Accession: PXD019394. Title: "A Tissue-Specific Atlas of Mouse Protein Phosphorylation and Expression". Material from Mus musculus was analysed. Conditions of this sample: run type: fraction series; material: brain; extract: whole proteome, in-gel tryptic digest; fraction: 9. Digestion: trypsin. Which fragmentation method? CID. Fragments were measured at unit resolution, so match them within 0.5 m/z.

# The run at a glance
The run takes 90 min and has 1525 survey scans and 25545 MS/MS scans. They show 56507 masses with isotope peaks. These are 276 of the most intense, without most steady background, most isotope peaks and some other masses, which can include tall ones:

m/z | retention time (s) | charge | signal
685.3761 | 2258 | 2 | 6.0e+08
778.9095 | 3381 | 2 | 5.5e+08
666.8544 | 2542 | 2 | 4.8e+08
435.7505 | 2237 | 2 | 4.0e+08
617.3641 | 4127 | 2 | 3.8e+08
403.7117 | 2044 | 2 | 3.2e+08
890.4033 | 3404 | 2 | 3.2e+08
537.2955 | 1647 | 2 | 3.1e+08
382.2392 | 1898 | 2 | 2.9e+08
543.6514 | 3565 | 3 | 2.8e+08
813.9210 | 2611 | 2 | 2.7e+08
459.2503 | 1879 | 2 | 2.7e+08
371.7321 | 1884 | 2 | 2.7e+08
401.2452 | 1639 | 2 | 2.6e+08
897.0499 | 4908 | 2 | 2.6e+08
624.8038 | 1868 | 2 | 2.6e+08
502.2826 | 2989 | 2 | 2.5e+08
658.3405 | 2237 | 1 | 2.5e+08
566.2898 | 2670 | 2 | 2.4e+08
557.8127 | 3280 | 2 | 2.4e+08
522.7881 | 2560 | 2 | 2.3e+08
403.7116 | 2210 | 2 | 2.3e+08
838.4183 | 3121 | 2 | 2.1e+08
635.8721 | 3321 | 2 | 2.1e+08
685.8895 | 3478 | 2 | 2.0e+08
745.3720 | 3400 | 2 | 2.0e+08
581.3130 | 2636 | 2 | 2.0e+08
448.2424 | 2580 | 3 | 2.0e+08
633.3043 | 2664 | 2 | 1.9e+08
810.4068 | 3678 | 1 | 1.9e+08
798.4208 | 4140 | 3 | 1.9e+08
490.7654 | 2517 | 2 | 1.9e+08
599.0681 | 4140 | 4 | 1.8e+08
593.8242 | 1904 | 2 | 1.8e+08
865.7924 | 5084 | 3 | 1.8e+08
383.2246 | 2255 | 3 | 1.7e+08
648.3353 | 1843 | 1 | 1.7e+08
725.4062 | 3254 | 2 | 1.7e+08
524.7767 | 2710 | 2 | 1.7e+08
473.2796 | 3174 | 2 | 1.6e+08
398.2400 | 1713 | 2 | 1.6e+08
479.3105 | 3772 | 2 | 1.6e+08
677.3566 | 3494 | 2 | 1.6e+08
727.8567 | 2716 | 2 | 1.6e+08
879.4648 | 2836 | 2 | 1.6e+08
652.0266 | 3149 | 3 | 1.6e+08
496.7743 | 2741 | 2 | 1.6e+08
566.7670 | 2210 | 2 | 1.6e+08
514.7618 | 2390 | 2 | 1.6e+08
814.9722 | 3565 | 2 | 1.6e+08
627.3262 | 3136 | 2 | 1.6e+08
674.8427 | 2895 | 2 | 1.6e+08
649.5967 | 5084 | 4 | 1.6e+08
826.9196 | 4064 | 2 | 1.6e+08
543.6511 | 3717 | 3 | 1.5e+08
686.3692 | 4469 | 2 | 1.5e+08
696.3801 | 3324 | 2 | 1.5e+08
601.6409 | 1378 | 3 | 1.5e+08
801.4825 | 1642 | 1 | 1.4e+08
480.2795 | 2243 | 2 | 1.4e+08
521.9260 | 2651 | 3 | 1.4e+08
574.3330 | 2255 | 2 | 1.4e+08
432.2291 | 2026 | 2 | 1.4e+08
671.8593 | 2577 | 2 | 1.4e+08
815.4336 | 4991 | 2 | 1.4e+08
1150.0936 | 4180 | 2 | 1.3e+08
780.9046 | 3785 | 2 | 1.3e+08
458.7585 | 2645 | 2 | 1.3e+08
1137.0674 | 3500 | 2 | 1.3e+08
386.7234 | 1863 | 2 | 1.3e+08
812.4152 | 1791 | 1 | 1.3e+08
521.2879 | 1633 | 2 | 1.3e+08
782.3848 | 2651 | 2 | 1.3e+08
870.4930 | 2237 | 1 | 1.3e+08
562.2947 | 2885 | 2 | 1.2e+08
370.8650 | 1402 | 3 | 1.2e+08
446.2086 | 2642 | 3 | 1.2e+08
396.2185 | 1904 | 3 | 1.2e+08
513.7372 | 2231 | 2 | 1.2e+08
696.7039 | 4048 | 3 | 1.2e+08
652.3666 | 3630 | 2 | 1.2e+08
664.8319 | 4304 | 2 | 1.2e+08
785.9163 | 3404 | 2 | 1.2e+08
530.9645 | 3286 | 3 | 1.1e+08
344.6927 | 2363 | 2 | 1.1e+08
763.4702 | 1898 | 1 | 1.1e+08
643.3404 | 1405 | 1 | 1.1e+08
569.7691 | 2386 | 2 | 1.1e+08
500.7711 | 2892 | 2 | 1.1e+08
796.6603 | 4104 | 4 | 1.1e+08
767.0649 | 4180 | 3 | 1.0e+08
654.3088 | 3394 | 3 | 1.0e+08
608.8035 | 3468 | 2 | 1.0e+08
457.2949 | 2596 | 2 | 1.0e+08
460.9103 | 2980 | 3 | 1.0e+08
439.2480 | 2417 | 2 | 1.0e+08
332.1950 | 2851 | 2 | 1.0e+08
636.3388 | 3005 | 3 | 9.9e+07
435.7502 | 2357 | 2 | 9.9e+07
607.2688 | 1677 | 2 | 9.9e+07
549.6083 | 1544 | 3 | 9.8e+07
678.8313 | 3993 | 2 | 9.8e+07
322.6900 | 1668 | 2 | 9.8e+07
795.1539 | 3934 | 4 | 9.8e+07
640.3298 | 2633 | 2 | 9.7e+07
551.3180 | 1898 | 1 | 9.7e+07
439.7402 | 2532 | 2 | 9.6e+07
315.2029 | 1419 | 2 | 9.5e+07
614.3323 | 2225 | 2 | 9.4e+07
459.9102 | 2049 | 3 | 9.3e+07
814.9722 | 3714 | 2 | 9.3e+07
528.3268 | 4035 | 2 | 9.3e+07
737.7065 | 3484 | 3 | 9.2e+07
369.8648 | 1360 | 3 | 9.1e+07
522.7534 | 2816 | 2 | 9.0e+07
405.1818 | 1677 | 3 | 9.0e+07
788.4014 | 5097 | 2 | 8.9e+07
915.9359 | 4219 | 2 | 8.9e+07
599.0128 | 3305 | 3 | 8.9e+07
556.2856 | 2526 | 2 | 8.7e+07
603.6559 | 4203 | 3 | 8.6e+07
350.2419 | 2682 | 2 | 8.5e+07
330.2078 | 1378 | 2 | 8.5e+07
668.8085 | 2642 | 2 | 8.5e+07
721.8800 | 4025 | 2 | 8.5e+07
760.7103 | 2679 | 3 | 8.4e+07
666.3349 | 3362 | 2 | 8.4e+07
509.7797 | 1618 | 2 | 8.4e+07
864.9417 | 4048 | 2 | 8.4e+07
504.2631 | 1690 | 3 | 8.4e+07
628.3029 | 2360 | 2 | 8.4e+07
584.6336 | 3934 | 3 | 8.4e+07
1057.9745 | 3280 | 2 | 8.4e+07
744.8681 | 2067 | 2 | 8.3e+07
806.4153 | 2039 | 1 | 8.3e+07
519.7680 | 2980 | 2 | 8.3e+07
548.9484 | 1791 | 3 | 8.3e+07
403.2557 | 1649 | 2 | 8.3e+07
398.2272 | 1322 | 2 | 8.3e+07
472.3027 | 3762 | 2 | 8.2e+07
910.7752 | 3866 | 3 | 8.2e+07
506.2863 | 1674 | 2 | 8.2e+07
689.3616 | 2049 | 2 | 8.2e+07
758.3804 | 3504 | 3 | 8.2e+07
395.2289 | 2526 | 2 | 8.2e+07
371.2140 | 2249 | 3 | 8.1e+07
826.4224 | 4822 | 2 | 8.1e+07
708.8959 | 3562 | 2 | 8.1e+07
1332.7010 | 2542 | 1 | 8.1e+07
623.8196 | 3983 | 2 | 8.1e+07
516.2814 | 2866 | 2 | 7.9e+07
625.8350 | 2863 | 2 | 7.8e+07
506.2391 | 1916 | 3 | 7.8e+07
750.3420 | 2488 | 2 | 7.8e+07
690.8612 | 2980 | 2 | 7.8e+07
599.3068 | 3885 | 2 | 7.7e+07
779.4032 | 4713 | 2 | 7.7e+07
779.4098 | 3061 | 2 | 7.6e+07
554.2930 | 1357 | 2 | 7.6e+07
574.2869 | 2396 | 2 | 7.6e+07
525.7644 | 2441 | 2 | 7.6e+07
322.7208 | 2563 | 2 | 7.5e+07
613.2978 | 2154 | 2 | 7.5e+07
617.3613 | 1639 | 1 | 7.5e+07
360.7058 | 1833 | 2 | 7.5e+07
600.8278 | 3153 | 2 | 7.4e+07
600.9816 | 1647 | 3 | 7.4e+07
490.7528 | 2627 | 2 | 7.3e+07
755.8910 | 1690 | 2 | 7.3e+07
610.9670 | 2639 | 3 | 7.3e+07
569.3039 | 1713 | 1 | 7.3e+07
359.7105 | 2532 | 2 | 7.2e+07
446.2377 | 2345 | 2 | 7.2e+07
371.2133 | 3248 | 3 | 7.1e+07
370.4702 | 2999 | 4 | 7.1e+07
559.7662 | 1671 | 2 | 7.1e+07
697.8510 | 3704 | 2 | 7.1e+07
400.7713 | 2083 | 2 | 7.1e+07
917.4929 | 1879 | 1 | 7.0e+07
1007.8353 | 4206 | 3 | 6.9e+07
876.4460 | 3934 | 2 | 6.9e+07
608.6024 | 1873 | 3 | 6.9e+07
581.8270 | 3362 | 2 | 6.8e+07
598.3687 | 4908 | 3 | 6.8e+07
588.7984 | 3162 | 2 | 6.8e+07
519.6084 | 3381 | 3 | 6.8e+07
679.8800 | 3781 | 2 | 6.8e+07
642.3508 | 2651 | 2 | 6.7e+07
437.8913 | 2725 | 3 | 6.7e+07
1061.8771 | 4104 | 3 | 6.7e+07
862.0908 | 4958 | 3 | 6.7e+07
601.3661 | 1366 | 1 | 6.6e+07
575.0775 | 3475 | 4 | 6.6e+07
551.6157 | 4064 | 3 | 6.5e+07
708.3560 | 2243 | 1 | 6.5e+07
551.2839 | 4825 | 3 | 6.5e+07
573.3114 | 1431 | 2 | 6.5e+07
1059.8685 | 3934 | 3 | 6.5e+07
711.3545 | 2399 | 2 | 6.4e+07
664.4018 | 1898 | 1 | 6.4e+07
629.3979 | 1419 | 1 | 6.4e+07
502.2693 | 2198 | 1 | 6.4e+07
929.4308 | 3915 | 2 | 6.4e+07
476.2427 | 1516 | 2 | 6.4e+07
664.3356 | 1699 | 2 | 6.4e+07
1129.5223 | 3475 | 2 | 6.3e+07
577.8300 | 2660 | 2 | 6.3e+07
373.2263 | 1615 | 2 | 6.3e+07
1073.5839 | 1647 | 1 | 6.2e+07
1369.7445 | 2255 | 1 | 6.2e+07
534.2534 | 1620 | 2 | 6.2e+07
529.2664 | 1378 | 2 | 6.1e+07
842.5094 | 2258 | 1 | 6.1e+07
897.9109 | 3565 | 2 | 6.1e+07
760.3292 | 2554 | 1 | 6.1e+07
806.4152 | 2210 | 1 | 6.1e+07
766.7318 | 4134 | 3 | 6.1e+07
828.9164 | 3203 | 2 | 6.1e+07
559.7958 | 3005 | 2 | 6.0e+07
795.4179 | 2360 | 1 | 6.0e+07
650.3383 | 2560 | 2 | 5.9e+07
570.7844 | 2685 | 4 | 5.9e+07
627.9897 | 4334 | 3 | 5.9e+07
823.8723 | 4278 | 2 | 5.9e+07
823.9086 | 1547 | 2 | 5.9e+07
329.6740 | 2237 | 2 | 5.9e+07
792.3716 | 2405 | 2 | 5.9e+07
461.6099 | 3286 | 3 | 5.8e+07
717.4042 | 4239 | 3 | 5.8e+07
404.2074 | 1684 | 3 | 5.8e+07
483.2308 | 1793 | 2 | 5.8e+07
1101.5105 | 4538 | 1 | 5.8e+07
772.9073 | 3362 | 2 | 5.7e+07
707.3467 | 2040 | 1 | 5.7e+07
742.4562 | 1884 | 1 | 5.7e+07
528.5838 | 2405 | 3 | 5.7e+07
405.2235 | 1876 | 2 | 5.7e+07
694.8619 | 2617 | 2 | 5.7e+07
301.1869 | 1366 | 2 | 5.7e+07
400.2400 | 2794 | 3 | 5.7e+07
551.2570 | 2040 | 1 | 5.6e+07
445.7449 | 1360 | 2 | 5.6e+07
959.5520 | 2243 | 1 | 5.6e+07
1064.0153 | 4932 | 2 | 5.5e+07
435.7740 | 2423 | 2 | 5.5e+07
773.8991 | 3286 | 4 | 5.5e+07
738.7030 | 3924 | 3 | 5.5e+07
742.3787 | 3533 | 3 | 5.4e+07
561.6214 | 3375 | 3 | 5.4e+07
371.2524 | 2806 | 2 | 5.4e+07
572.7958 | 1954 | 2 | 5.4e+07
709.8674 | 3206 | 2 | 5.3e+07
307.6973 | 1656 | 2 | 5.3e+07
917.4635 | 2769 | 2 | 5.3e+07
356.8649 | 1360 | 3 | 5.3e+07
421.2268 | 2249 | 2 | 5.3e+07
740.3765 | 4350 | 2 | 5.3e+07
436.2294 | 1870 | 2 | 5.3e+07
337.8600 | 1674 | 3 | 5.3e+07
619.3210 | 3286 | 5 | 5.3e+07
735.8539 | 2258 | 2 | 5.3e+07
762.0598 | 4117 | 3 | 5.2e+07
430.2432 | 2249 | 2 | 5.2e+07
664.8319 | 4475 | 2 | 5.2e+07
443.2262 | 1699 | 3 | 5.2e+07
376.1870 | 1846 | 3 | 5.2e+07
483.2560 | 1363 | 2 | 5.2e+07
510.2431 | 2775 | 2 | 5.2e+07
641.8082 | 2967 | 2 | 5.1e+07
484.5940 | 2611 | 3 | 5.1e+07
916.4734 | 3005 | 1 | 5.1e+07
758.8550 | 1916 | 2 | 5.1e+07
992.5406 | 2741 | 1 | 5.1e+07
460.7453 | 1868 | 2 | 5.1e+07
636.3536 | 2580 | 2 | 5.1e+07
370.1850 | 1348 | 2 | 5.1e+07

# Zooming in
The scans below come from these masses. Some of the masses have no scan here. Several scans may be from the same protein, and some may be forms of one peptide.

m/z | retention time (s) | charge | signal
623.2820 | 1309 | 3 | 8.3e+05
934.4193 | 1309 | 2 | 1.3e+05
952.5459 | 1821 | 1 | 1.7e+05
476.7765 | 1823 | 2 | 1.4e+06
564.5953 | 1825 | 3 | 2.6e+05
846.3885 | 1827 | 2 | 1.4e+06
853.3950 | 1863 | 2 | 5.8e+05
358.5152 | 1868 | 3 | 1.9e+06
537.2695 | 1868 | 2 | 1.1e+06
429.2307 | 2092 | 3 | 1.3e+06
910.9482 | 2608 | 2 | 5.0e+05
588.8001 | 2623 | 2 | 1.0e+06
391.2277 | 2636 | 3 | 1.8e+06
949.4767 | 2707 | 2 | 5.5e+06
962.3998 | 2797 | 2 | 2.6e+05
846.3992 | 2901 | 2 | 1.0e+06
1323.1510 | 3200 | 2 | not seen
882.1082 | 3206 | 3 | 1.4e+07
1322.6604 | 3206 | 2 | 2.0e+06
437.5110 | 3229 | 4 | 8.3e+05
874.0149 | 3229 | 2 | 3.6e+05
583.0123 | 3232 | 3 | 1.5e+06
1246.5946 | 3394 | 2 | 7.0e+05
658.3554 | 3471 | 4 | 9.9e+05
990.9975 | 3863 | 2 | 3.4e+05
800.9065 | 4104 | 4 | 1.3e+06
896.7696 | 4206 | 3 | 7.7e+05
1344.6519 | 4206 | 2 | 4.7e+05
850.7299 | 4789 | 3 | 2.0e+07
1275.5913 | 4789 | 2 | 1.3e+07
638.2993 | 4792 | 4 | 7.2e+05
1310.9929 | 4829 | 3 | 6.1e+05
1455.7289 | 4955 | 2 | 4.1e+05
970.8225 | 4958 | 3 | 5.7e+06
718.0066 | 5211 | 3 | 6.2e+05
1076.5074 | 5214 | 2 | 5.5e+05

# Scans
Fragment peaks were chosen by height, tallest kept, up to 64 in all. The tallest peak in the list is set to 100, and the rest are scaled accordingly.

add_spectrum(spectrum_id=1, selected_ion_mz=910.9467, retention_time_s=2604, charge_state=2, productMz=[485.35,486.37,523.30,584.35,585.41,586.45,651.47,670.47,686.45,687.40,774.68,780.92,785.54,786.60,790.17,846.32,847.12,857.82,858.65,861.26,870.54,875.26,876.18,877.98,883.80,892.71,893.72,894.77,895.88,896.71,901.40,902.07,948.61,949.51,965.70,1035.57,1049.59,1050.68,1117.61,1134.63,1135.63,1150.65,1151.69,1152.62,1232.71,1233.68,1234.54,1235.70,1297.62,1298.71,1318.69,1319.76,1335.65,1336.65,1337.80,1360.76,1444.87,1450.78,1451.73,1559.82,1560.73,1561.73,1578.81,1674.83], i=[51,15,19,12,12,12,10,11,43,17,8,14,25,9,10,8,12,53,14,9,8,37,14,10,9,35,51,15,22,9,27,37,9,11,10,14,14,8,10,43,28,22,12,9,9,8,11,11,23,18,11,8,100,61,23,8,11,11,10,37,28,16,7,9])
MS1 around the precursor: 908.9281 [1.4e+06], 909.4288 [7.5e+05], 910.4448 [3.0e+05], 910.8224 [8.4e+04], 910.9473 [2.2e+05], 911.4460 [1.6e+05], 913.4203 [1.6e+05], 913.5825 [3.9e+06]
Peaks accounted for:
523.30,y4
686.45,y5
785.54,y6
948.61,y7
1049.59,y8
1150.65,y9
1335.65,y11
1450.78,y12
1578.81,y13
790.17,y13 2+
485.35,b4
670.47,b6
1035.57,b9
1134.63,b10
1297.62,b11
1444.87,b12
1559.82,b13
1318.69,y11-NH3
1674.83,y14-NH3
1117.61,b10-NH3
901.40,p-H2O 2+
486.37,b4 13C
687.40,y5 13C
786.60,y6 13C
1050.68,y8 13C
1135.63,b10 13C
1151.69,y9 13C
1298.71,b11 13C
1319.76,y11-NH3 13C
1336.65,y11 13C
1451.73,y12 13C
Best candidate: KIQDGQTTYVYFDNK isolated at M+1
Confidence: 99%

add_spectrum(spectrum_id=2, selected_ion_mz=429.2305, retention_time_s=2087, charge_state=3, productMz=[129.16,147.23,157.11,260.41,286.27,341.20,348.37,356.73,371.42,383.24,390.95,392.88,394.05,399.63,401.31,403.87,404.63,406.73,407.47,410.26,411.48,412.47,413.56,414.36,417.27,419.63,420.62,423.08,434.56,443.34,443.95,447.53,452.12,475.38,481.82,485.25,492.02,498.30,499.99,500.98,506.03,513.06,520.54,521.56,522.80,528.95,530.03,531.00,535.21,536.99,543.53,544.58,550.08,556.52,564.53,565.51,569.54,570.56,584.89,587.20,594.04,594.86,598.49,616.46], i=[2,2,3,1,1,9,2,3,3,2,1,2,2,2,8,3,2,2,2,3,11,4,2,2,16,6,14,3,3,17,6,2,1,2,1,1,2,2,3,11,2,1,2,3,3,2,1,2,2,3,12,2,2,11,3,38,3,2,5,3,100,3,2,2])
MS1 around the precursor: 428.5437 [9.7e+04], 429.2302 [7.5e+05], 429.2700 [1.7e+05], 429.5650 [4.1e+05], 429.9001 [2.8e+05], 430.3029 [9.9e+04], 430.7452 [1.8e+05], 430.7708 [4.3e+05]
Peaks accounted for:
147.23,y1
341.20,y3
443.34,y8 2+
500.98,y9 2+
565.51,y10 2+
594.04,y11 2+
157.11,b2
401.31,b4
498.30,b5
556.52,y10-H2O 2+
383.24,b4-H2O
Best candidate: VGEDPATFKPPK
Confidence: 99%

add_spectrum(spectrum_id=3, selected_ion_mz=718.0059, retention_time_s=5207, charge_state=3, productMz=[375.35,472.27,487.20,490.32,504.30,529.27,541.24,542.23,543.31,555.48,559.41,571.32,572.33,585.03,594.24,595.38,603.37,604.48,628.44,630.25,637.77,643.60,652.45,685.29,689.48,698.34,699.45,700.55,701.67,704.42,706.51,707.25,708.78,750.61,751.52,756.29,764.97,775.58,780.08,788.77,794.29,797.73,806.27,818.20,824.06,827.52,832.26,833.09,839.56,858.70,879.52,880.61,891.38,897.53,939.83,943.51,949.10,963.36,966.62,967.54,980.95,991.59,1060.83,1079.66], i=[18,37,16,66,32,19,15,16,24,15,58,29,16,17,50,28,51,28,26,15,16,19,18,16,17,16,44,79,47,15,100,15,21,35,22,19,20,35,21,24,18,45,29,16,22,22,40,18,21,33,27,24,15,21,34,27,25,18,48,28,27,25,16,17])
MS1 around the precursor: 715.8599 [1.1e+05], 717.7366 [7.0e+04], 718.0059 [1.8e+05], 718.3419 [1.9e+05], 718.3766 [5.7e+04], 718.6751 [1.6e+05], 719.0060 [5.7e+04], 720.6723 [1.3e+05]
Peaks accounted for:
375.35,y3
490.32,y4
603.37,y5
750.61,y6
879.52,y7
966.62,y8
1079.66,y9
797.73,y13 2+
559.41,b5
594.24,b10 2+
775.58,b13 2+
832.26,b14 2+
541.24,b5-H2O
751.52,y6 13C
967.54,y8 13C
Best candidate: QEMAVC(cam)PEQLSEFLDSLR
Confidence: 99%

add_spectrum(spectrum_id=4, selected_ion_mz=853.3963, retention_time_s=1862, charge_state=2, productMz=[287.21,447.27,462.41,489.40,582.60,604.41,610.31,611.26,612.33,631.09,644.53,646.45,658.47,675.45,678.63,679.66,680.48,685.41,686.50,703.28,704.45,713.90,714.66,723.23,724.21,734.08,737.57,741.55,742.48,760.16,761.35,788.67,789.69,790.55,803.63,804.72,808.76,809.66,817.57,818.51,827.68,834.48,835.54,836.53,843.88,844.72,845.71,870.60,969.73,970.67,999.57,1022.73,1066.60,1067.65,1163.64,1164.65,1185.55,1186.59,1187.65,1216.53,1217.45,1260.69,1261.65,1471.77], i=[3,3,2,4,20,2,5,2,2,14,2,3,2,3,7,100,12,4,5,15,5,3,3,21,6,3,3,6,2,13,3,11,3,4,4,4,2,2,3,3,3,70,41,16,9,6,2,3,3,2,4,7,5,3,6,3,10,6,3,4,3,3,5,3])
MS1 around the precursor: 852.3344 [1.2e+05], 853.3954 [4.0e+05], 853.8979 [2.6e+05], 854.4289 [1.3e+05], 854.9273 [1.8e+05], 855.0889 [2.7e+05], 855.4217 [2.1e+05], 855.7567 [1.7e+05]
Peaks accounted for:
646.45,y6
1066.60,y10
1163.64,y11
582.60,y11 2+
1260.69,y12
631.09,y12 2+
679.66,y13 2+
723.23,y14 2+
737.57,b7
834.48,b8
612.33,a6
835.54,b8 13C
1067.65,y10 13C
1164.65,y11 13C
Best candidate: SC(pam)SPPPPPPEPTSEGR
Confidence: 90%

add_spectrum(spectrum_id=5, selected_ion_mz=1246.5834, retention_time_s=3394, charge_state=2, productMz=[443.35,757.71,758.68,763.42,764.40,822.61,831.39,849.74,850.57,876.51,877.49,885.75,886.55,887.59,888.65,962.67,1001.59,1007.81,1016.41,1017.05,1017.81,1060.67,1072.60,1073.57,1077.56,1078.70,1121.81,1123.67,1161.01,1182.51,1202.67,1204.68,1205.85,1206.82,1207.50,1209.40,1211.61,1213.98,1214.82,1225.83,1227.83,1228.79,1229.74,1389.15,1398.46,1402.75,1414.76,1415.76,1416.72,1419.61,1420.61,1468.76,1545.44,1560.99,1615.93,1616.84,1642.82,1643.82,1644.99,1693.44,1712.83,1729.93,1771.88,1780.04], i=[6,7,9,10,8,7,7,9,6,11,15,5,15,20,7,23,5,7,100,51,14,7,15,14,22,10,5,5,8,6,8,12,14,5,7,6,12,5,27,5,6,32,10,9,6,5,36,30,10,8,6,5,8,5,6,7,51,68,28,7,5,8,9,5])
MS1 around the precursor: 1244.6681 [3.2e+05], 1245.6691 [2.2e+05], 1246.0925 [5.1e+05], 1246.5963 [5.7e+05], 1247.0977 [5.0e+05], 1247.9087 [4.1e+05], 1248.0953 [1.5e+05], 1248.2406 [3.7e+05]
Peaks accounted for:
764.40,y7
877.49,y8
1073.57,y10
1415.76,y14
1643.82,y16
822.61,y16 2+
1771.88,y17
886.55,y17 2+
1016.41,y19 2+
1123.67,y21 2+
1077.56,b9
1419.61,b13
1615.93,b15
443.35,b4-H2O
831.39,b7-H2O
1060.67,b9-NH3
1402.75,b13-NH3
1078.70,b9 13C
1416.72,y14 13C
1420.61,b13 13C
1616.84,b15 13C
1644.99,y16 13C
Best candidate: VM(ox)TIPYQPMPASSPVIC(cam)AGGQ(deam)DR
Confidence: 25%
Runners-up: VM(ox)TIPYQ(deam)PMPASSPVIC(cam)AGGQDR [10%]; other [65%]

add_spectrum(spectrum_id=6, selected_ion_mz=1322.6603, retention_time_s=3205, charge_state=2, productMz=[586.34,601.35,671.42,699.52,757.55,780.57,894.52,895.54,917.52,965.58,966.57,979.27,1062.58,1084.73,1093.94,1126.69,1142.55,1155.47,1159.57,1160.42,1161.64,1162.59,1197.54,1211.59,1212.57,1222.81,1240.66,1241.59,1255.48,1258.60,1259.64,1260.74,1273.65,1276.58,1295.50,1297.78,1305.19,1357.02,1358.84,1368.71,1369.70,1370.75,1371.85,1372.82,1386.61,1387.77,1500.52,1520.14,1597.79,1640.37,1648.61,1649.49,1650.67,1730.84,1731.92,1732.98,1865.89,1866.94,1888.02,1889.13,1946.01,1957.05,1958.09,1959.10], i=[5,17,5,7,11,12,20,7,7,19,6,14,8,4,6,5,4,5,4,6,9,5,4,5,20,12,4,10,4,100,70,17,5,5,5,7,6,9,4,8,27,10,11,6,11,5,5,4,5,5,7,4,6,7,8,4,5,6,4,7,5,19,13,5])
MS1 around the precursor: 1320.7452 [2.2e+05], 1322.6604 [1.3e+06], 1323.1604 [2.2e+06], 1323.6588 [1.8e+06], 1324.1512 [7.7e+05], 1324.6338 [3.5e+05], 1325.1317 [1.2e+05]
Peaks accounted for:
601.35,y5
757.55,y7
894.52,y8
965.58,y9
1161.64,y11
1258.60,y12
1371.85,y13
1730.84,y16
1957.05,y18
979.27,y18 2+
1222.81,y22 2+
1273.65,b11
1386.61,b12
1888.02,b17
1240.66,y12-H2O
671.42,b6-NH3
1255.48,b11-H2O
1368.71,b12-H2O
1369.70,b12-NH3
895.54,y8 13C
966.57,y9 13C
1162.59,y11 13C
1259.64,y12 13C
1370.75,b12-NH3 13C
1372.82,y13 13C
1387.77,b12 13C
1731.92,y16 13C
1958.09,y18 13C
Best candidate: ISEETQPETEELPPVAHGVPITDR
Confidence: 99%

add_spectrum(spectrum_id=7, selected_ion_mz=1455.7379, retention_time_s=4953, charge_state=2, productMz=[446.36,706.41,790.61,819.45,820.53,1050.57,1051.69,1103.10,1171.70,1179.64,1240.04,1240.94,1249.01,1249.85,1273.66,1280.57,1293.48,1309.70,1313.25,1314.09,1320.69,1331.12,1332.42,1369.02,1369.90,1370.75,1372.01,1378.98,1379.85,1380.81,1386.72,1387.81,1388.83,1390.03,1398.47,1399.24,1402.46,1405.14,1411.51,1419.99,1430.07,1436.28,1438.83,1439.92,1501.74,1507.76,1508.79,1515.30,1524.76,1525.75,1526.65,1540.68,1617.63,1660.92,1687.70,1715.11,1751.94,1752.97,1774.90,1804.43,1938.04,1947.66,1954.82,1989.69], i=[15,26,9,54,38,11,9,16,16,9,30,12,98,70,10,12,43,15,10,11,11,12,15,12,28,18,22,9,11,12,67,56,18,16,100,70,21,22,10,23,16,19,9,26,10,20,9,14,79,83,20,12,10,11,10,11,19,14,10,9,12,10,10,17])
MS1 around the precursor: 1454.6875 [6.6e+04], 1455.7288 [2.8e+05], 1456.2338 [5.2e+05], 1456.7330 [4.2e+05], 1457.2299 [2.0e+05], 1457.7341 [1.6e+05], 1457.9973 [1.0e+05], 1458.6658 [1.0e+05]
Peaks accounted for:
446.36,y4
1050.57,y9
1179.64,y10
1280.57,y11
1524.76,y13
1751.94,y15
1938.04,y17
1171.70,y21 2+
1249.01,y23 2+
1313.25,y24 2+
1369.90,y25 2+
1398.47,y26 2+
706.41,b7
819.45,b8
1273.66,b13
1386.72,b14
1507.76,y13-NH3
1051.69,y9 13C
1387.81,b14 13C
1508.79,y13-NH3 13C
1525.75,y13 13C
1752.97,y15 13C
Best candidate: DGIEPGHIPGSVNIPFTEFLTNEGLEK
Confidence: 90%

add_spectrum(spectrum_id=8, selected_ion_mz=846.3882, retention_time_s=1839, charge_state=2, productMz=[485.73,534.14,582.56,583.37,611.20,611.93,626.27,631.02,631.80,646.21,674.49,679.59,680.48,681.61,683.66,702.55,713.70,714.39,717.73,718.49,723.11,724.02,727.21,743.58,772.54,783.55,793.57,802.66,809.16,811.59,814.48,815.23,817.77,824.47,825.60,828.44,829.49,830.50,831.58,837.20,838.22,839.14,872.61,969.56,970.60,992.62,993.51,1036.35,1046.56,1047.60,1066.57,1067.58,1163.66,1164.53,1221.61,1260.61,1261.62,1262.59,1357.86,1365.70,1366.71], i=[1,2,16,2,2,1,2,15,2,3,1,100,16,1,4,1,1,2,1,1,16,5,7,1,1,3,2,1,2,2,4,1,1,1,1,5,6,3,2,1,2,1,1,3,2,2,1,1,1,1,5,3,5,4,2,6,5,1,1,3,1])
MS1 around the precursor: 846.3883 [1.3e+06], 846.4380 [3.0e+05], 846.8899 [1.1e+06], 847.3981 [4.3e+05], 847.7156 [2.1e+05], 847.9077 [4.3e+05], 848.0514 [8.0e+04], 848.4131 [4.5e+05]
Compared with scan 4, this peptide measures about 14.02 Da lighter. Recurring here: that scan's y6, y10, y11, y11 2+, y12, y12 2+ and y13 2+.
Peaks accounted for:
646.21,y6
969.56,y9
1066.57,y10
1163.66,y11
582.56,y11 2+
1260.61,y12
631.02,y12 2+
679.59,y13 2+
723.11,y14 2+ or b7
970.60,y9 13C
1067.58,y10 13C
1164.53,y11 13C
1261.62,y12 13C
Best candidate: SC(cam)SPPPPPPEPTSEGR
Confidence: 99%

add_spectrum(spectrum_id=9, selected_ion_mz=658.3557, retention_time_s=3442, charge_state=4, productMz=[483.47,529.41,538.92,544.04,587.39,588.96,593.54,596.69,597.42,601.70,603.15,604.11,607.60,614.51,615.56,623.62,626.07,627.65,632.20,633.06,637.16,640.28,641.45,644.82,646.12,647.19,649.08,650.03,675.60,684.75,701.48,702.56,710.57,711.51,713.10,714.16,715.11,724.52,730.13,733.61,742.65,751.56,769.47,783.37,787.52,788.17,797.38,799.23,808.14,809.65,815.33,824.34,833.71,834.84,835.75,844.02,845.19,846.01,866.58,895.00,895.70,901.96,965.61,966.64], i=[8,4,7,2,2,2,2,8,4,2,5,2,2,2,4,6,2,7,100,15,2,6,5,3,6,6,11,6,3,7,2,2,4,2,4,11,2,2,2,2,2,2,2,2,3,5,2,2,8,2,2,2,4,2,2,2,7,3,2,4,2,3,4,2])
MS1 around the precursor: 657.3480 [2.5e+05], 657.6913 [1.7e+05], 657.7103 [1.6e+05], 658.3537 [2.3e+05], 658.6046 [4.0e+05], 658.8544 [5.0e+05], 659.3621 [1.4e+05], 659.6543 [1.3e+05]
Peaks accounted for:
965.61,y9
483.47,y9 2+
632.20,y12 2+
714.16,y13 2+
966.64,y9 13C
Best candidate: KLKDDQTLDFYGIQPGSTVHVLR
Confidence: 99%

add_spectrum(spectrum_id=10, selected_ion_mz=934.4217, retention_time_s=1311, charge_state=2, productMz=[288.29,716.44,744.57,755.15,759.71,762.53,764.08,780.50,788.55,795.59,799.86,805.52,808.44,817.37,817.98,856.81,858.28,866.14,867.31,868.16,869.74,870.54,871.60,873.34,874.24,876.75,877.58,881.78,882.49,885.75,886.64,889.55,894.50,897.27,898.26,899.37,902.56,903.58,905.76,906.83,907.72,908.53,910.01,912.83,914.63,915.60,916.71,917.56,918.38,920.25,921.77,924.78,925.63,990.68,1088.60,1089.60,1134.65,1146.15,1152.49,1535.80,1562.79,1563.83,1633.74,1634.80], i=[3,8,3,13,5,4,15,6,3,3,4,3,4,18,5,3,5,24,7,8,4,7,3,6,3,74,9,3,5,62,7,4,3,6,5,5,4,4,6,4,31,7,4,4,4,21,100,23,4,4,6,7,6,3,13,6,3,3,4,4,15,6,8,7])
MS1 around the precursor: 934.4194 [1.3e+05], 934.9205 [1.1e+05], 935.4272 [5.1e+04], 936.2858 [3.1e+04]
Peaks accounted for:
716.44,y6
817.37,y7
1088.60,y10
1562.79,y15
1633.74,y16
866.14,y17 2+
780.50,b8
1152.49,b12
990.68,y10-H3PO4
1535.80,y16-H3PO4
288.29,b3-H2O
762.53,b8-H2O
1134.65,b12-H2O
764.08,b16-H3PO4 2+
885.75,p-H3PO4 2+
1089.60,y10 13C
1563.83,y15 13C
1634.80,y16 13C
Best candidate: HPASAQSTPSSTPHAS(ph)PK
Confidence: 85%
Runners-up: other [15%]

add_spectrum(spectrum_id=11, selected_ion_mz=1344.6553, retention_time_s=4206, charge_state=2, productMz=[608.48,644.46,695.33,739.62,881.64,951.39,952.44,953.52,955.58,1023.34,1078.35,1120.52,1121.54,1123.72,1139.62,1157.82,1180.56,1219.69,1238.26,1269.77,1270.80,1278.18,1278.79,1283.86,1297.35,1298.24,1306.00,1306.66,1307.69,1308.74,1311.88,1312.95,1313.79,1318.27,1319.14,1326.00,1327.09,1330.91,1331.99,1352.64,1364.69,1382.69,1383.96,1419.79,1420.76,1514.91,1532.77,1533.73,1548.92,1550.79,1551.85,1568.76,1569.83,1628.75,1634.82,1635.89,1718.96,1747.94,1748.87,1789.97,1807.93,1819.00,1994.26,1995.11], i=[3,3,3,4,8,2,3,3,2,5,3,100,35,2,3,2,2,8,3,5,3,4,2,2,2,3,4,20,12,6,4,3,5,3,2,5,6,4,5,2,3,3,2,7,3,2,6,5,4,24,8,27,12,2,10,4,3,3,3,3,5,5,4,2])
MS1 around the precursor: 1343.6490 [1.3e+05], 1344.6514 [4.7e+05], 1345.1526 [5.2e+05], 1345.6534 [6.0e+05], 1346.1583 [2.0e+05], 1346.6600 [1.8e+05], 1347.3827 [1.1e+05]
Peaks accounted for:
695.33,y6
881.64,y7
952.44,y8
1120.52,y10
1219.69,y11
1306.66,y12
1419.79,y13
1634.82,y15
1747.94,y16
1819.00,y17
644.46,b6
1269.77,b12
1382.69,b13
1568.76,b15
1807.93,b18
1994.26,b19
1123.72,b11-H2O
1364.69,b13-H2O
1550.79,b15-H2O
1718.96,b17-H2O
1789.97,b18-H2O
1121.54,y10 13C
1270.80,b12 13C
1307.69,y12 13C
1420.76,y13 13C
1569.83,b15 13C
1635.89,y15 13C
1748.87,y16 13C
1995.11,b19 13C
Best candidate: VDTLSQPEALSQISVPAAWC(cam)TSGRD
Confidence: 99%

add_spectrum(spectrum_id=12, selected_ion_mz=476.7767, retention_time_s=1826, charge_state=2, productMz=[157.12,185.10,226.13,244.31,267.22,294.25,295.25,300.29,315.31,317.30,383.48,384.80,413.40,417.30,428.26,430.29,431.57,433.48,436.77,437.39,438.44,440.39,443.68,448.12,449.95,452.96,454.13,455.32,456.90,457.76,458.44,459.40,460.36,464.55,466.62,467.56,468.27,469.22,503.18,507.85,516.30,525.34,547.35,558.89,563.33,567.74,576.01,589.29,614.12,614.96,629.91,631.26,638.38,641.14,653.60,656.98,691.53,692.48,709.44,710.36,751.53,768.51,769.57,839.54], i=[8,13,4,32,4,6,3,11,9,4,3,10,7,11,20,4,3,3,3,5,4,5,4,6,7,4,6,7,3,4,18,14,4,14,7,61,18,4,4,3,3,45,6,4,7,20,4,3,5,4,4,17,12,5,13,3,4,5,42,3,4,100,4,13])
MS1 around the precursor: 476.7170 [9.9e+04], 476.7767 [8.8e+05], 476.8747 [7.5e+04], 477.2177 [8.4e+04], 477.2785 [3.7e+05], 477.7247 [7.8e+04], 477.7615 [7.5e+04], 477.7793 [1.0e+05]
Peaks accounted for:
244.31,y2
315.31,y3
653.60,y6
768.51,y7
384.80,y7 2+
839.54,y8
185.10,b2
300.29,b3
638.38,b6
709.44,b7
751.53,y7-NH3
691.53,b7-H2O
692.48,b7-NH3
157.12,a2
428.26,b4 or y4
525.34,y5 or b5
467.56,p-H2O 2+
710.36,b7 13C
769.57,y7 13C
Best candidate: LADQPLAPK
Confidence: 99%

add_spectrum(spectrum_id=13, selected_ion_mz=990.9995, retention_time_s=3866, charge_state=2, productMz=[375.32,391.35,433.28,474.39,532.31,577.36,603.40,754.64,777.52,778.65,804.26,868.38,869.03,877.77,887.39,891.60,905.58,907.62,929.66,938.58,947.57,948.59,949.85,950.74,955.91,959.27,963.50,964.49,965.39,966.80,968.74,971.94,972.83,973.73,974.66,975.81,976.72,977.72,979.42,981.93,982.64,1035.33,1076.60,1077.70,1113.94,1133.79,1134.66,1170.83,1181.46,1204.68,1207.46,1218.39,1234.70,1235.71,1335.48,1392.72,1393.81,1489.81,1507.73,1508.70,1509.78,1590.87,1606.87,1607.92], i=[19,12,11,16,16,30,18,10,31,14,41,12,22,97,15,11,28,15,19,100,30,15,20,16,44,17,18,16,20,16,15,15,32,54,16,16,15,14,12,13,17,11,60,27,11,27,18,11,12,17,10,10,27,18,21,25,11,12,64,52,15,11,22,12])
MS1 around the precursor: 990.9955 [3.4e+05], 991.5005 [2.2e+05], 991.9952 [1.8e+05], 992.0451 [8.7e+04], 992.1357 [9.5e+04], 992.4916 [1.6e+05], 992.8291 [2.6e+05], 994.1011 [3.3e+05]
Peaks accounted for:
391.35,y3
577.36,y5
777.52,y7
947.57,y9
1076.60,y10
1133.79,y11
1234.70,y12
1392.72,y14
1507.73,y15
754.64,y15 2+
1606.87,y16
804.26,y16 2+
877.77,y17 2+
375.32,b3
474.39,b4
905.58,b9
1204.68,b12
1590.87,b16
1489.81,y15-H2O
981.93,p-H2O 2+
778.65,y7 13C
948.59,y9 13C
1077.70,y10 13C
1134.66,y11 13C
1235.71,y12 13C
1393.81,y14 13C
1508.70,y15 13C
1607.92,y16 13C
Best candidate: NIFVN(deam)GTTGEGLSLSVSER
Confidence: 90%

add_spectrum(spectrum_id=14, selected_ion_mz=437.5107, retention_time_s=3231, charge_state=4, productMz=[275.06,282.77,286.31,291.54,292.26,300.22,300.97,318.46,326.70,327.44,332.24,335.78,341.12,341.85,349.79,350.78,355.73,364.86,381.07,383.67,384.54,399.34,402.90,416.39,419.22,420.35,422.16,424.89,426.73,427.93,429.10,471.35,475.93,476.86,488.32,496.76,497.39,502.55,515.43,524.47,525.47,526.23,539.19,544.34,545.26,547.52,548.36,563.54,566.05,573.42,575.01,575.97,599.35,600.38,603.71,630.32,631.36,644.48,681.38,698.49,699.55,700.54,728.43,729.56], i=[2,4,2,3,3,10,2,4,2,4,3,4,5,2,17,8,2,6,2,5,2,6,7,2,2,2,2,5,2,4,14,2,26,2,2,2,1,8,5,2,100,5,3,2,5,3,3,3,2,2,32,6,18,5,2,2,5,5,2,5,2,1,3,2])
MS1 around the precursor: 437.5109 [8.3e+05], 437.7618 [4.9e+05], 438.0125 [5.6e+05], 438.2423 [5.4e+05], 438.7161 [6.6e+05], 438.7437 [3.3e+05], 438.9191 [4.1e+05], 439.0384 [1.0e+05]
Peaks accounted for:
475.93,y9 2+
525.47,y10 2+
575.01,y11 2+
599.35,b5
300.22,b5 2+
698.49,b6
349.79,b6 2+
600.38,b5 13C
699.55,b6 13C
Best candidate: NKLDQVVIHVGALNVK
Confidence: 99%

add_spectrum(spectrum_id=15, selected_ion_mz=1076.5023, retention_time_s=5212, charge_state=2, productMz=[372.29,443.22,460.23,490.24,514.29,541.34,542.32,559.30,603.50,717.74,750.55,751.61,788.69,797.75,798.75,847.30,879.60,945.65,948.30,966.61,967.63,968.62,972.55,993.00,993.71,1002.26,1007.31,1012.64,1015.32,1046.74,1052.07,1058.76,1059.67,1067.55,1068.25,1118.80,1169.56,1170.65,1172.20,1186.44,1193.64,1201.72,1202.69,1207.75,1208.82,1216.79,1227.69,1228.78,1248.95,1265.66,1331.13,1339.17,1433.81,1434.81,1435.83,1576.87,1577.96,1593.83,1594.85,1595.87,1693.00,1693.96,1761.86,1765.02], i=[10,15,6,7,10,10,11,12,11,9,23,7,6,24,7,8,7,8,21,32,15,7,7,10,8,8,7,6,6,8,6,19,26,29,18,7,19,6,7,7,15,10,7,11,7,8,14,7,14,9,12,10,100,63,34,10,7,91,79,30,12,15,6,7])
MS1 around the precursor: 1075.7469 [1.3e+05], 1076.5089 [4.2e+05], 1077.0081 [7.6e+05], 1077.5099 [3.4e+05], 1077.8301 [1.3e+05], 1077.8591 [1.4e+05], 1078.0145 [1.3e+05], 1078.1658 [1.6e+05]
Same neutral mass as scan 3, at another charge and at about the same time. Recurring here: that scan's b5, y4, y5, y6, y7, y8 and y13 2+.
Peaks accounted for:
490.24,y4
603.50,y5
750.55,y6
879.60,y7
966.61,y8
1207.75,y10
1433.81,y12
717.74,y12 2+
1593.83,y13
797.75,y13 2+
1693.00,y14
847.30,y14 2+
948.30,y16 2+
1012.64,y17 2+
460.23,b4
559.30,b5
945.65,b8
1576.87,y13-NH3
372.29,b3-NH3
443.22,b4-NH3
541.34,b5-H2O
542.32,b5-NH3
1169.56,b10-NH3
1067.55,p-H2O 2+
751.61,y6 13C
967.63,y8 13C
1170.65,b10-NH3 13C
1208.82,y10 13C
1434.81,y12 13C
1577.96,y13-NH3 13C
1594.85,y13 13C
1693.96,y14 13C
Best candidate: QEMAVC(cam)PEQLSEFLDSLR
Confidence: 99%

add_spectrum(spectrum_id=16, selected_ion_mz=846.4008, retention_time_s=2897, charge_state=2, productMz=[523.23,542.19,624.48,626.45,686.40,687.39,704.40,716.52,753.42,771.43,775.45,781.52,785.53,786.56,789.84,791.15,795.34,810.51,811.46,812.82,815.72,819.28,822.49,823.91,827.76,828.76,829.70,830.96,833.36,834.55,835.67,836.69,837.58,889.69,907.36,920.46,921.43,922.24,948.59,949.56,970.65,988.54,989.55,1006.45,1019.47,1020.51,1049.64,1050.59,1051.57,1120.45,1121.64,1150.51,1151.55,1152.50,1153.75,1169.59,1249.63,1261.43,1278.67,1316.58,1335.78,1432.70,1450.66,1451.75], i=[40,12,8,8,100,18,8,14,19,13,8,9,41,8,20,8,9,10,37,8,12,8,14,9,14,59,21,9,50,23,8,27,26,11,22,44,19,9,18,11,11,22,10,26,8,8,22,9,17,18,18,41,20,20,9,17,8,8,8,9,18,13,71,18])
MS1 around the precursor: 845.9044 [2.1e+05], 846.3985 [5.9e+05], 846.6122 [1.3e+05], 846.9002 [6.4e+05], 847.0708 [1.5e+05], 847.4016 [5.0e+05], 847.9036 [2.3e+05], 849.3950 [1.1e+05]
Peaks accounted for:
523.23,y4
686.40,y5
785.53,y6
1150.51,y9
1278.67,y10
1450.66,y12
789.84,y13 2+
542.19,b5
907.36,b8
1006.45,b9
1169.59,b10
1316.58,b11
988.54,b9-H2O
1152.50,b10-NH3
687.39,y5 13C
786.56,y6 13C
989.55,b9-H2O 13C
1451.75,y12 13C
Best candidate: IQDGQTTYVYFDNK
Confidence: 99%

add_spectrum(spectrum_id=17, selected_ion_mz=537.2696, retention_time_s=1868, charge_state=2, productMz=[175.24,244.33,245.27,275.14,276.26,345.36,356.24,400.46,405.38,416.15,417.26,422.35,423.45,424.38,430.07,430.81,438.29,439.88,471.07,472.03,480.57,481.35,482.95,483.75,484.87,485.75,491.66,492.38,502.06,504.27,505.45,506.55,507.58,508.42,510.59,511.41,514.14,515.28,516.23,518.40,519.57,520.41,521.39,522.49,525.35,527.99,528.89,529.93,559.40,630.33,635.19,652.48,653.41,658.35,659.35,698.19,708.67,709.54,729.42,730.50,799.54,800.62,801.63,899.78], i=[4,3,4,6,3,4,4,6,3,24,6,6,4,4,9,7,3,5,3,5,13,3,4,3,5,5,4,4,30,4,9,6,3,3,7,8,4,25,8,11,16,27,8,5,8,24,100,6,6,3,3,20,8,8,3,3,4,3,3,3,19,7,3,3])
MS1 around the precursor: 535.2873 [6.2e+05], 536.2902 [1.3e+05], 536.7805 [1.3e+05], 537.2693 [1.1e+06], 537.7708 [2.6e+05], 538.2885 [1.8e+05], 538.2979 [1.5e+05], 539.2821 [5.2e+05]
Peaks accounted for:
175.24,y1
345.36,y3
416.15,y4
515.28,y5
652.48,y6
799.54,y7
480.57,y8 2+
275.14,b2
422.35,b3
559.40,b4
658.35,b5
729.42,b6
417.26,y4 13C
516.23,y5 13C
653.41,y6 13C
659.35,b5 13C
Best candidate: NC(cam)FHVAAVR
Confidence: 99%

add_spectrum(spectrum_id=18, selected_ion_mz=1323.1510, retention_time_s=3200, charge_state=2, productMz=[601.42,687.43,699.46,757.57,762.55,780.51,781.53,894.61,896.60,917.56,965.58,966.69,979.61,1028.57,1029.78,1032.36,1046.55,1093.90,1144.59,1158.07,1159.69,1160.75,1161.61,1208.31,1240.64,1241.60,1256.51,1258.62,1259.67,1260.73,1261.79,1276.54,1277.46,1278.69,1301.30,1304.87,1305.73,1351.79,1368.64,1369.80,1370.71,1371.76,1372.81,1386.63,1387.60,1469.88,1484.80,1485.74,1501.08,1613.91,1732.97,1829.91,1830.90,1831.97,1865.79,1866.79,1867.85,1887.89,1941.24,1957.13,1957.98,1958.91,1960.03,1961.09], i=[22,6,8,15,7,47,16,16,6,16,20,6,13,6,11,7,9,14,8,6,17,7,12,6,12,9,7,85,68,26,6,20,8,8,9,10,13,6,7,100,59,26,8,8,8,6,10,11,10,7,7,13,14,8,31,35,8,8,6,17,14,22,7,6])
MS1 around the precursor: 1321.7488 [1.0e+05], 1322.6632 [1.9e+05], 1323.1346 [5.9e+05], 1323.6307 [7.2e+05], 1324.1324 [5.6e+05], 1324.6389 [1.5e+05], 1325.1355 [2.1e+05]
Peaks accounted for:
601.42,y5
757.57,y7
894.61,y8
965.58,y9
1161.61,y11
1258.62,y12
1501.08,y14
1957.13,y18
1093.90,y20 2+
1158.07,y21 2+
1144.59,b10
1386.63,b12
1887.89,b17
896.60,b8-H2O
1256.51,b11-NH3
1368.64,b12-H2O
1732.97,b16-H2O
966.69,y9 13C
1259.67,y12 13C
1387.60,b12 13C
1957.98,y18 13C
Best candidate: ISEETQPETEELPPVAHGVPITDR isolated at M+1
Confidence: 85%
Runners-up: other [15%]

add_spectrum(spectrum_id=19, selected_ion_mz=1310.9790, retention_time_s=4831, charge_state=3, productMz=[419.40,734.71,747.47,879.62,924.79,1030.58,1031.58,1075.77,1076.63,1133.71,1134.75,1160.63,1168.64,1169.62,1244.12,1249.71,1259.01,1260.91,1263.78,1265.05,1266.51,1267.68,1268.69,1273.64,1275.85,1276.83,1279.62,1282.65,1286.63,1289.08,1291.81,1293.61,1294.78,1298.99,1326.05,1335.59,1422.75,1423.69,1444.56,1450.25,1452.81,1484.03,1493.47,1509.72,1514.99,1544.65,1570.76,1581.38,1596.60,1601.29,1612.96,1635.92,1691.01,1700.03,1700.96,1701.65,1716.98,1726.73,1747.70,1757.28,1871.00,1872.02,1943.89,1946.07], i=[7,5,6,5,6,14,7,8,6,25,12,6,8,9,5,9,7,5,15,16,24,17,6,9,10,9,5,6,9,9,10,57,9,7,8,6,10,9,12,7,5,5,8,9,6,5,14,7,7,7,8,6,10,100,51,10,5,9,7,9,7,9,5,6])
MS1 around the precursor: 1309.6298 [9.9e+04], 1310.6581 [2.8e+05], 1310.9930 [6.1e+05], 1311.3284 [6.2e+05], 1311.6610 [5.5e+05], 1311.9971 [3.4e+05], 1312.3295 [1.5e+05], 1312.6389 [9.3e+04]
Peaks accounted for:
1168.64,y9
1030.58,y17 2+
1700.03,y29 2+
1133.71,y29 3+
419.40,b4
1263.78,b12
879.62,b16 2+
1871.00,b17
1946.07,y16-NH3
1691.01,y29-H2O 2+
1259.01,b23-H2O 2+
1249.71,y10-H2O or y32 3+
1872.02,b17 13C
Best candidate: ALYAIPGLDYVSHEDILPYTSTDQVPIQHELFER isolated at M+1
Confidence: 25%
Runners-up: other [75%]

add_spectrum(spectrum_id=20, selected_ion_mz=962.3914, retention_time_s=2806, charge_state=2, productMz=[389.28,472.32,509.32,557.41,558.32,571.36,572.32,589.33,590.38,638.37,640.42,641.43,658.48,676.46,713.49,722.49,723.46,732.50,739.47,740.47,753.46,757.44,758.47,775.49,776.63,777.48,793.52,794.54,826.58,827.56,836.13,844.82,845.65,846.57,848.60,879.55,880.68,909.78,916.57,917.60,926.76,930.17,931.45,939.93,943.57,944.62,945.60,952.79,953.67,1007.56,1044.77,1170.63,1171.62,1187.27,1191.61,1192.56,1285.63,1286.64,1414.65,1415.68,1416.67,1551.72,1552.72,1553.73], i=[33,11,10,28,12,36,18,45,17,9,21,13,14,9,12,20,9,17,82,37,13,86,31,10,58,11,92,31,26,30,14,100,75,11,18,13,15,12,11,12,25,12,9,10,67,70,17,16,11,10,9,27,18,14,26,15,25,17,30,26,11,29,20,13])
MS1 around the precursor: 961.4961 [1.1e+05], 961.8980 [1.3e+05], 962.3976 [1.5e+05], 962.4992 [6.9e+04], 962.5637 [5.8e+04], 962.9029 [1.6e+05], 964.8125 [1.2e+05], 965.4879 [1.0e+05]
Peaks accounted for:
732.50,y5
879.55,y6
1007.56,y7
1170.63,y8
1285.63,y9
1414.65,y10
1551.72,y11
776.63,y11 2+
844.82,y12 2+
880.68,y13 2+
509.32,b4
638.37,b5
753.46,b6
916.57,b7
1191.61,b9
676.46,b10 2+
1171.62,y8 13C
1192.56,b9 13C
1286.64,y9 13C
1415.68,y10 13C
1552.72,y11 13C
Best candidate: YAHHEDYQFC(cam)YSFR isolated at M+1
Confidence: 85%
Runners-up: YAHHEDYQ(deam)FC(cam)YSFR [5%]

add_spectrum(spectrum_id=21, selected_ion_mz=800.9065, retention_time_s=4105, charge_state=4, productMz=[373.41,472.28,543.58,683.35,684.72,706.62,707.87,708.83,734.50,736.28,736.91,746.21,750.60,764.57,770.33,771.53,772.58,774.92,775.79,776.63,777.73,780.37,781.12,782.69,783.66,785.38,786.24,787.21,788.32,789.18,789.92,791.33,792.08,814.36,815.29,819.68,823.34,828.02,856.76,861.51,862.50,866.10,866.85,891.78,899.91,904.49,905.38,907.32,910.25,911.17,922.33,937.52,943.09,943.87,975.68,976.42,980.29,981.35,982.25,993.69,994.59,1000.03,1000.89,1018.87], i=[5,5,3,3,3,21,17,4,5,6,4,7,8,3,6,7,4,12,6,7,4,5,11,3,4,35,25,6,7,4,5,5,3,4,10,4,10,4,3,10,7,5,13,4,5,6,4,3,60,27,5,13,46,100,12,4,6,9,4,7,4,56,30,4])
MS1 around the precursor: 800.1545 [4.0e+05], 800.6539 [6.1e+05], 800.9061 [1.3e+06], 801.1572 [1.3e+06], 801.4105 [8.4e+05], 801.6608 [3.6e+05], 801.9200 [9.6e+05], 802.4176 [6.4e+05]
Peaks accounted for:
706.62,y6
975.68,y17 2+
774.92,y21 3+
943.09,y26 3+
1000.03,y28 3+
981.35,b19 2+
785.38,b16-H2O 2+
861.51,y24 3+ or b9-NH3
910.25,y25 3+ or b26 3+
Best candidate: TTGIVM(ox)DSGDGVTHTVPIYEGYALPHAILR isolated at M+1
Confidence: 75%
Runners-up: other [25%]

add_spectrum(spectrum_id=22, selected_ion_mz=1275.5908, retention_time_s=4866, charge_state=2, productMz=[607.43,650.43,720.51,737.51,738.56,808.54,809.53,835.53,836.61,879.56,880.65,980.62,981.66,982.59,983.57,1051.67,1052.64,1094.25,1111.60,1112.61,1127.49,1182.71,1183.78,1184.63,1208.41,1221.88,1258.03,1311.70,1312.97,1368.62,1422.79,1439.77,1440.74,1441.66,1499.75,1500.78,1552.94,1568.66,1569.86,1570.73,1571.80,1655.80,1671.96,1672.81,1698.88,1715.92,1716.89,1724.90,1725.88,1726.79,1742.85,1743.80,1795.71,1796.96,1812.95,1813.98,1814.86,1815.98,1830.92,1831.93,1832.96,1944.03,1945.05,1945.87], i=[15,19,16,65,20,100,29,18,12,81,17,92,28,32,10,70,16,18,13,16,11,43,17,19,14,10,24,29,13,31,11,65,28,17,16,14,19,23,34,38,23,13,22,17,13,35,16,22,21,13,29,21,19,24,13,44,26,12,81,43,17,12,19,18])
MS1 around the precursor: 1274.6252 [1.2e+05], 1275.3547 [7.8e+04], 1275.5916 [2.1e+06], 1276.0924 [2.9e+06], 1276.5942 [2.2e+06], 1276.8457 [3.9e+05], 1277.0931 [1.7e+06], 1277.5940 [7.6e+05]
Peaks accounted for:
650.43,y6
737.51,y7
808.54,y8
879.56,y9
980.62,y10
1051.67,y11
1182.71,y12
1311.70,y13
1439.77,y14
1715.92,y16
1830.92,y17
1944.03,y18
607.43,b5
720.51,b6
835.53,b7
982.59,b8
1111.60,b9
1368.62,b11
1499.75,b12
1570.73,b13
1671.96,b14
1742.85,b15
1813.98,b16
1422.79,y14-NH3
1698.88,y16-NH3
1812.95,y17-H2O
1724.90,b15-H2O
1796.96,b16-NH3
738.56,y7 13C
809.53,y8 13C
836.61,b7 13C
880.65,y9 13C
981.66,y10 13C
983.57,b8 13C
1052.64,y11 13C
1183.78,y12 13C
1440.74,y14 13C
1500.78,b12 13C
1571.80,b13 13C
1672.81,b14 13C
1716.89,y16 13C
1743.80,b15 13C
1814.86,b16 13C
1831.93,y17 13C
Best candidate: LC(cam)YVALDFEQEMATAASSSSLEK
Confidence: 99%

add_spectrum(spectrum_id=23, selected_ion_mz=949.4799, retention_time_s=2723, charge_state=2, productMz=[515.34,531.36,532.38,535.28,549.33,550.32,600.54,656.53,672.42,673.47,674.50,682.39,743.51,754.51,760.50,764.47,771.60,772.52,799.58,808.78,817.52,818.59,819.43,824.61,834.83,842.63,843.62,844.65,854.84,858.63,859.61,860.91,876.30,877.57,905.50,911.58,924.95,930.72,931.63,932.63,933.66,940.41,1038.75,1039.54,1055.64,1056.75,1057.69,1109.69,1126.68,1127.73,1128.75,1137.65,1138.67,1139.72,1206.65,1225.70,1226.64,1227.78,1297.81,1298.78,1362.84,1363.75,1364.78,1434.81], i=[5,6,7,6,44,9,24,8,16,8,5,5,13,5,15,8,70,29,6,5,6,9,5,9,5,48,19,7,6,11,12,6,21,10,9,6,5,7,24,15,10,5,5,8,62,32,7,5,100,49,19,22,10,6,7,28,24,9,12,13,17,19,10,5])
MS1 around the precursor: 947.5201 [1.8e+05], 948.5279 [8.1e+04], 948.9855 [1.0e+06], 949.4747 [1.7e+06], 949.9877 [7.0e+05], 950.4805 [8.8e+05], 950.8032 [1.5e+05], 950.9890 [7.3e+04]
Peaks accounted for:
600.54,y5
760.50,y6
859.61,y7
1055.64,y9
1126.68,y10
1225.70,y11
1362.84,y12
905.50,y16 2+
535.28,b5
672.42,b6
771.60,b7
842.63,b8
1038.75,b10
1137.65,b11
1297.81,b12
876.30,b16 2+
754.51,b7-NH3
824.61,b8-H2O
911.58,a9
743.51,a7 or y6-NH3
673.47,b6 13C
772.52,b7 13C
843.62,b8 13C
1056.75,y9 13C
1127.73,y10 13C
1138.67,b11 13C
1226.64,y11 13C
Best candidate: STFQAHVAPVVC(cam)PEQVK isolated at M+1
Confidence: 75%
Runners-up: other [25%]

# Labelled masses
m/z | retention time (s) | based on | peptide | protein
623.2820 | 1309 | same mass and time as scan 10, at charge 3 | HPASAQSTPSSTPHAS(ph)PK | P33monox
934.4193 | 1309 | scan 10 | HPASAQSTPSSTPHAS(ph)PK | P33monox
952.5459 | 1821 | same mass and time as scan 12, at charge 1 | LADQPLAPK | Ubl7
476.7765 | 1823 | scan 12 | LADQPLAPK | Ubl7
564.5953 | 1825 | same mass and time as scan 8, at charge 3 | SC(cam)SPPPPPPEPTSEGR | Bcas1
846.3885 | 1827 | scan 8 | SC(cam)SPPPPPPEPTSEGR | Bcas1
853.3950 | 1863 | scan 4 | SC(pam)SPPPPPPEPTSEGR | Bcas1
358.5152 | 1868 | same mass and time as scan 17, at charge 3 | NC(cam)FHVAAVR | Necab2
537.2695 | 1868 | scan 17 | NC(cam)FHVAAVR | Necab2
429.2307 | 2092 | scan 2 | VGEDPATFKPPK | P33monox
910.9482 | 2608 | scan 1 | KIQDGQTTYVYFDNK isolated at M+1 | Jam3
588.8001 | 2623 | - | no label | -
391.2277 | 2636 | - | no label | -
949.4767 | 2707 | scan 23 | STFQAHVAPVVC(cam)PEQVK isolated at M+1 (uncertain) | Impact, if the peptide is right
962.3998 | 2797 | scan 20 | YAHHEDYQFC(cam)YSFR isolated at M+1 | Abhd6
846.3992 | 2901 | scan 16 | IQDGQTTYVYFDNK | Jam3
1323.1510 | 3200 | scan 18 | ISEETQPETEELPPVAHGVPITDR isolated at M+1 | Impact
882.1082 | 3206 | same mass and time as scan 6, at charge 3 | ISEETQPETEELPPVAHGVPITDR | Impact
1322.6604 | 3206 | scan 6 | ISEETQPETEELPPVAHGVPITDR | Impact
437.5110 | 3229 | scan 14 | NKLDQVVIHVGALNVK | Npl
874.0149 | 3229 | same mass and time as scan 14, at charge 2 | NKLDQVVIHVGALNVK | Npl
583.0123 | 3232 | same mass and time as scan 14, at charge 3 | NKLDQVVIHVGALNVK | Npl
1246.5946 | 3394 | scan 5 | VM(ox)TIPYQPMPASSPVIC(cam)AGGQ(deam)DR (only a guess) | Pcbp1, if the peptide is right
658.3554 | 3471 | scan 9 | KLKDDQTLDFYGIQPGSTVHVLR | Ubl7
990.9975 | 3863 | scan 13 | NIFVN(deam)GTTGEGLSLSVSER | Npl
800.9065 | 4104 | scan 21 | TTGIVM(ox)DSGDGVTHTVPIYEGYALPHAILR isolated at M+1 (uncertain) | Actg1 (or a close relative), if the peptide is right
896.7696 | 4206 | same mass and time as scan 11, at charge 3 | VDTLSQPEALSQISVPAAWC(cam)TSGRD | Necab2
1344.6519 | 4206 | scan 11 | VDTLSQPEALSQISVPAAWC(cam)TSGRD | Necab2
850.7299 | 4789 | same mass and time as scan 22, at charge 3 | LC(cam)YVALDFEQEMATAASSSSLEK | Actg1 (or a close relative)
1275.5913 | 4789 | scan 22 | LC(cam)YVALDFEQEMATAASSSSLEK | Actg1 (or a close relative)
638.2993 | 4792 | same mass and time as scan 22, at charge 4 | LC(cam)YVALDFEQEMATAASSSSLEK | Actg1 (or a close relative)
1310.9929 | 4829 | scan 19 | ALYAIPGLDYVSHEDILPYTSTDQVPIQHELFER isolated at M+1 (only a guess) | Poldip2, if the peptide is right
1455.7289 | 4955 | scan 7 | DGIEPGHIPGSVNIPFTEFLTNEGLEK | Mpst
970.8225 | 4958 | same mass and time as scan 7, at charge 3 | DGIEPGHIPGSVNIPFTEFLTNEGLEK | Mpst
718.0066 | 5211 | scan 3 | QEMAVC(cam)PEQLSEFLDSLR | Necab2
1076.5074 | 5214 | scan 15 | QEMAVC(cam)PEQLSEFLDSLR | Necab2

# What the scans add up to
- Scans 1 and 16: 2 peptides of Junctional adhesion molecule C (Jam3, Q9D8B7). These scans cover residues 69-83 of its 310 residues.
- Scans 2 and 10: 2 peptides of Putative monooxygenase p33MONOX (P33monox, Q9DBN4). These scans cover residues 168-185 and 261-272 of its 303 residues.
- Scans 3, 11, 15 and 17: 3 peptides of N-terminal EF-hand calcium-binding protein 2 (Necab2, Q91ZP9). These scans cover residues 293-310, 321-329 and 365-389 of its 389 residues.
- Scans 9 and 12: 2 peptides of Ubiquitin-like protein 7 (Ubl7, Q91W67). These scans cover residues 12-20 and 69-91 of its 380 residues.
- Scans 13 and 14: 2 peptides of N-acetylneuraminate lyase (Npl, Q9DCJ9). These scans cover residues 45-63 and 76-91 of its 320 residues.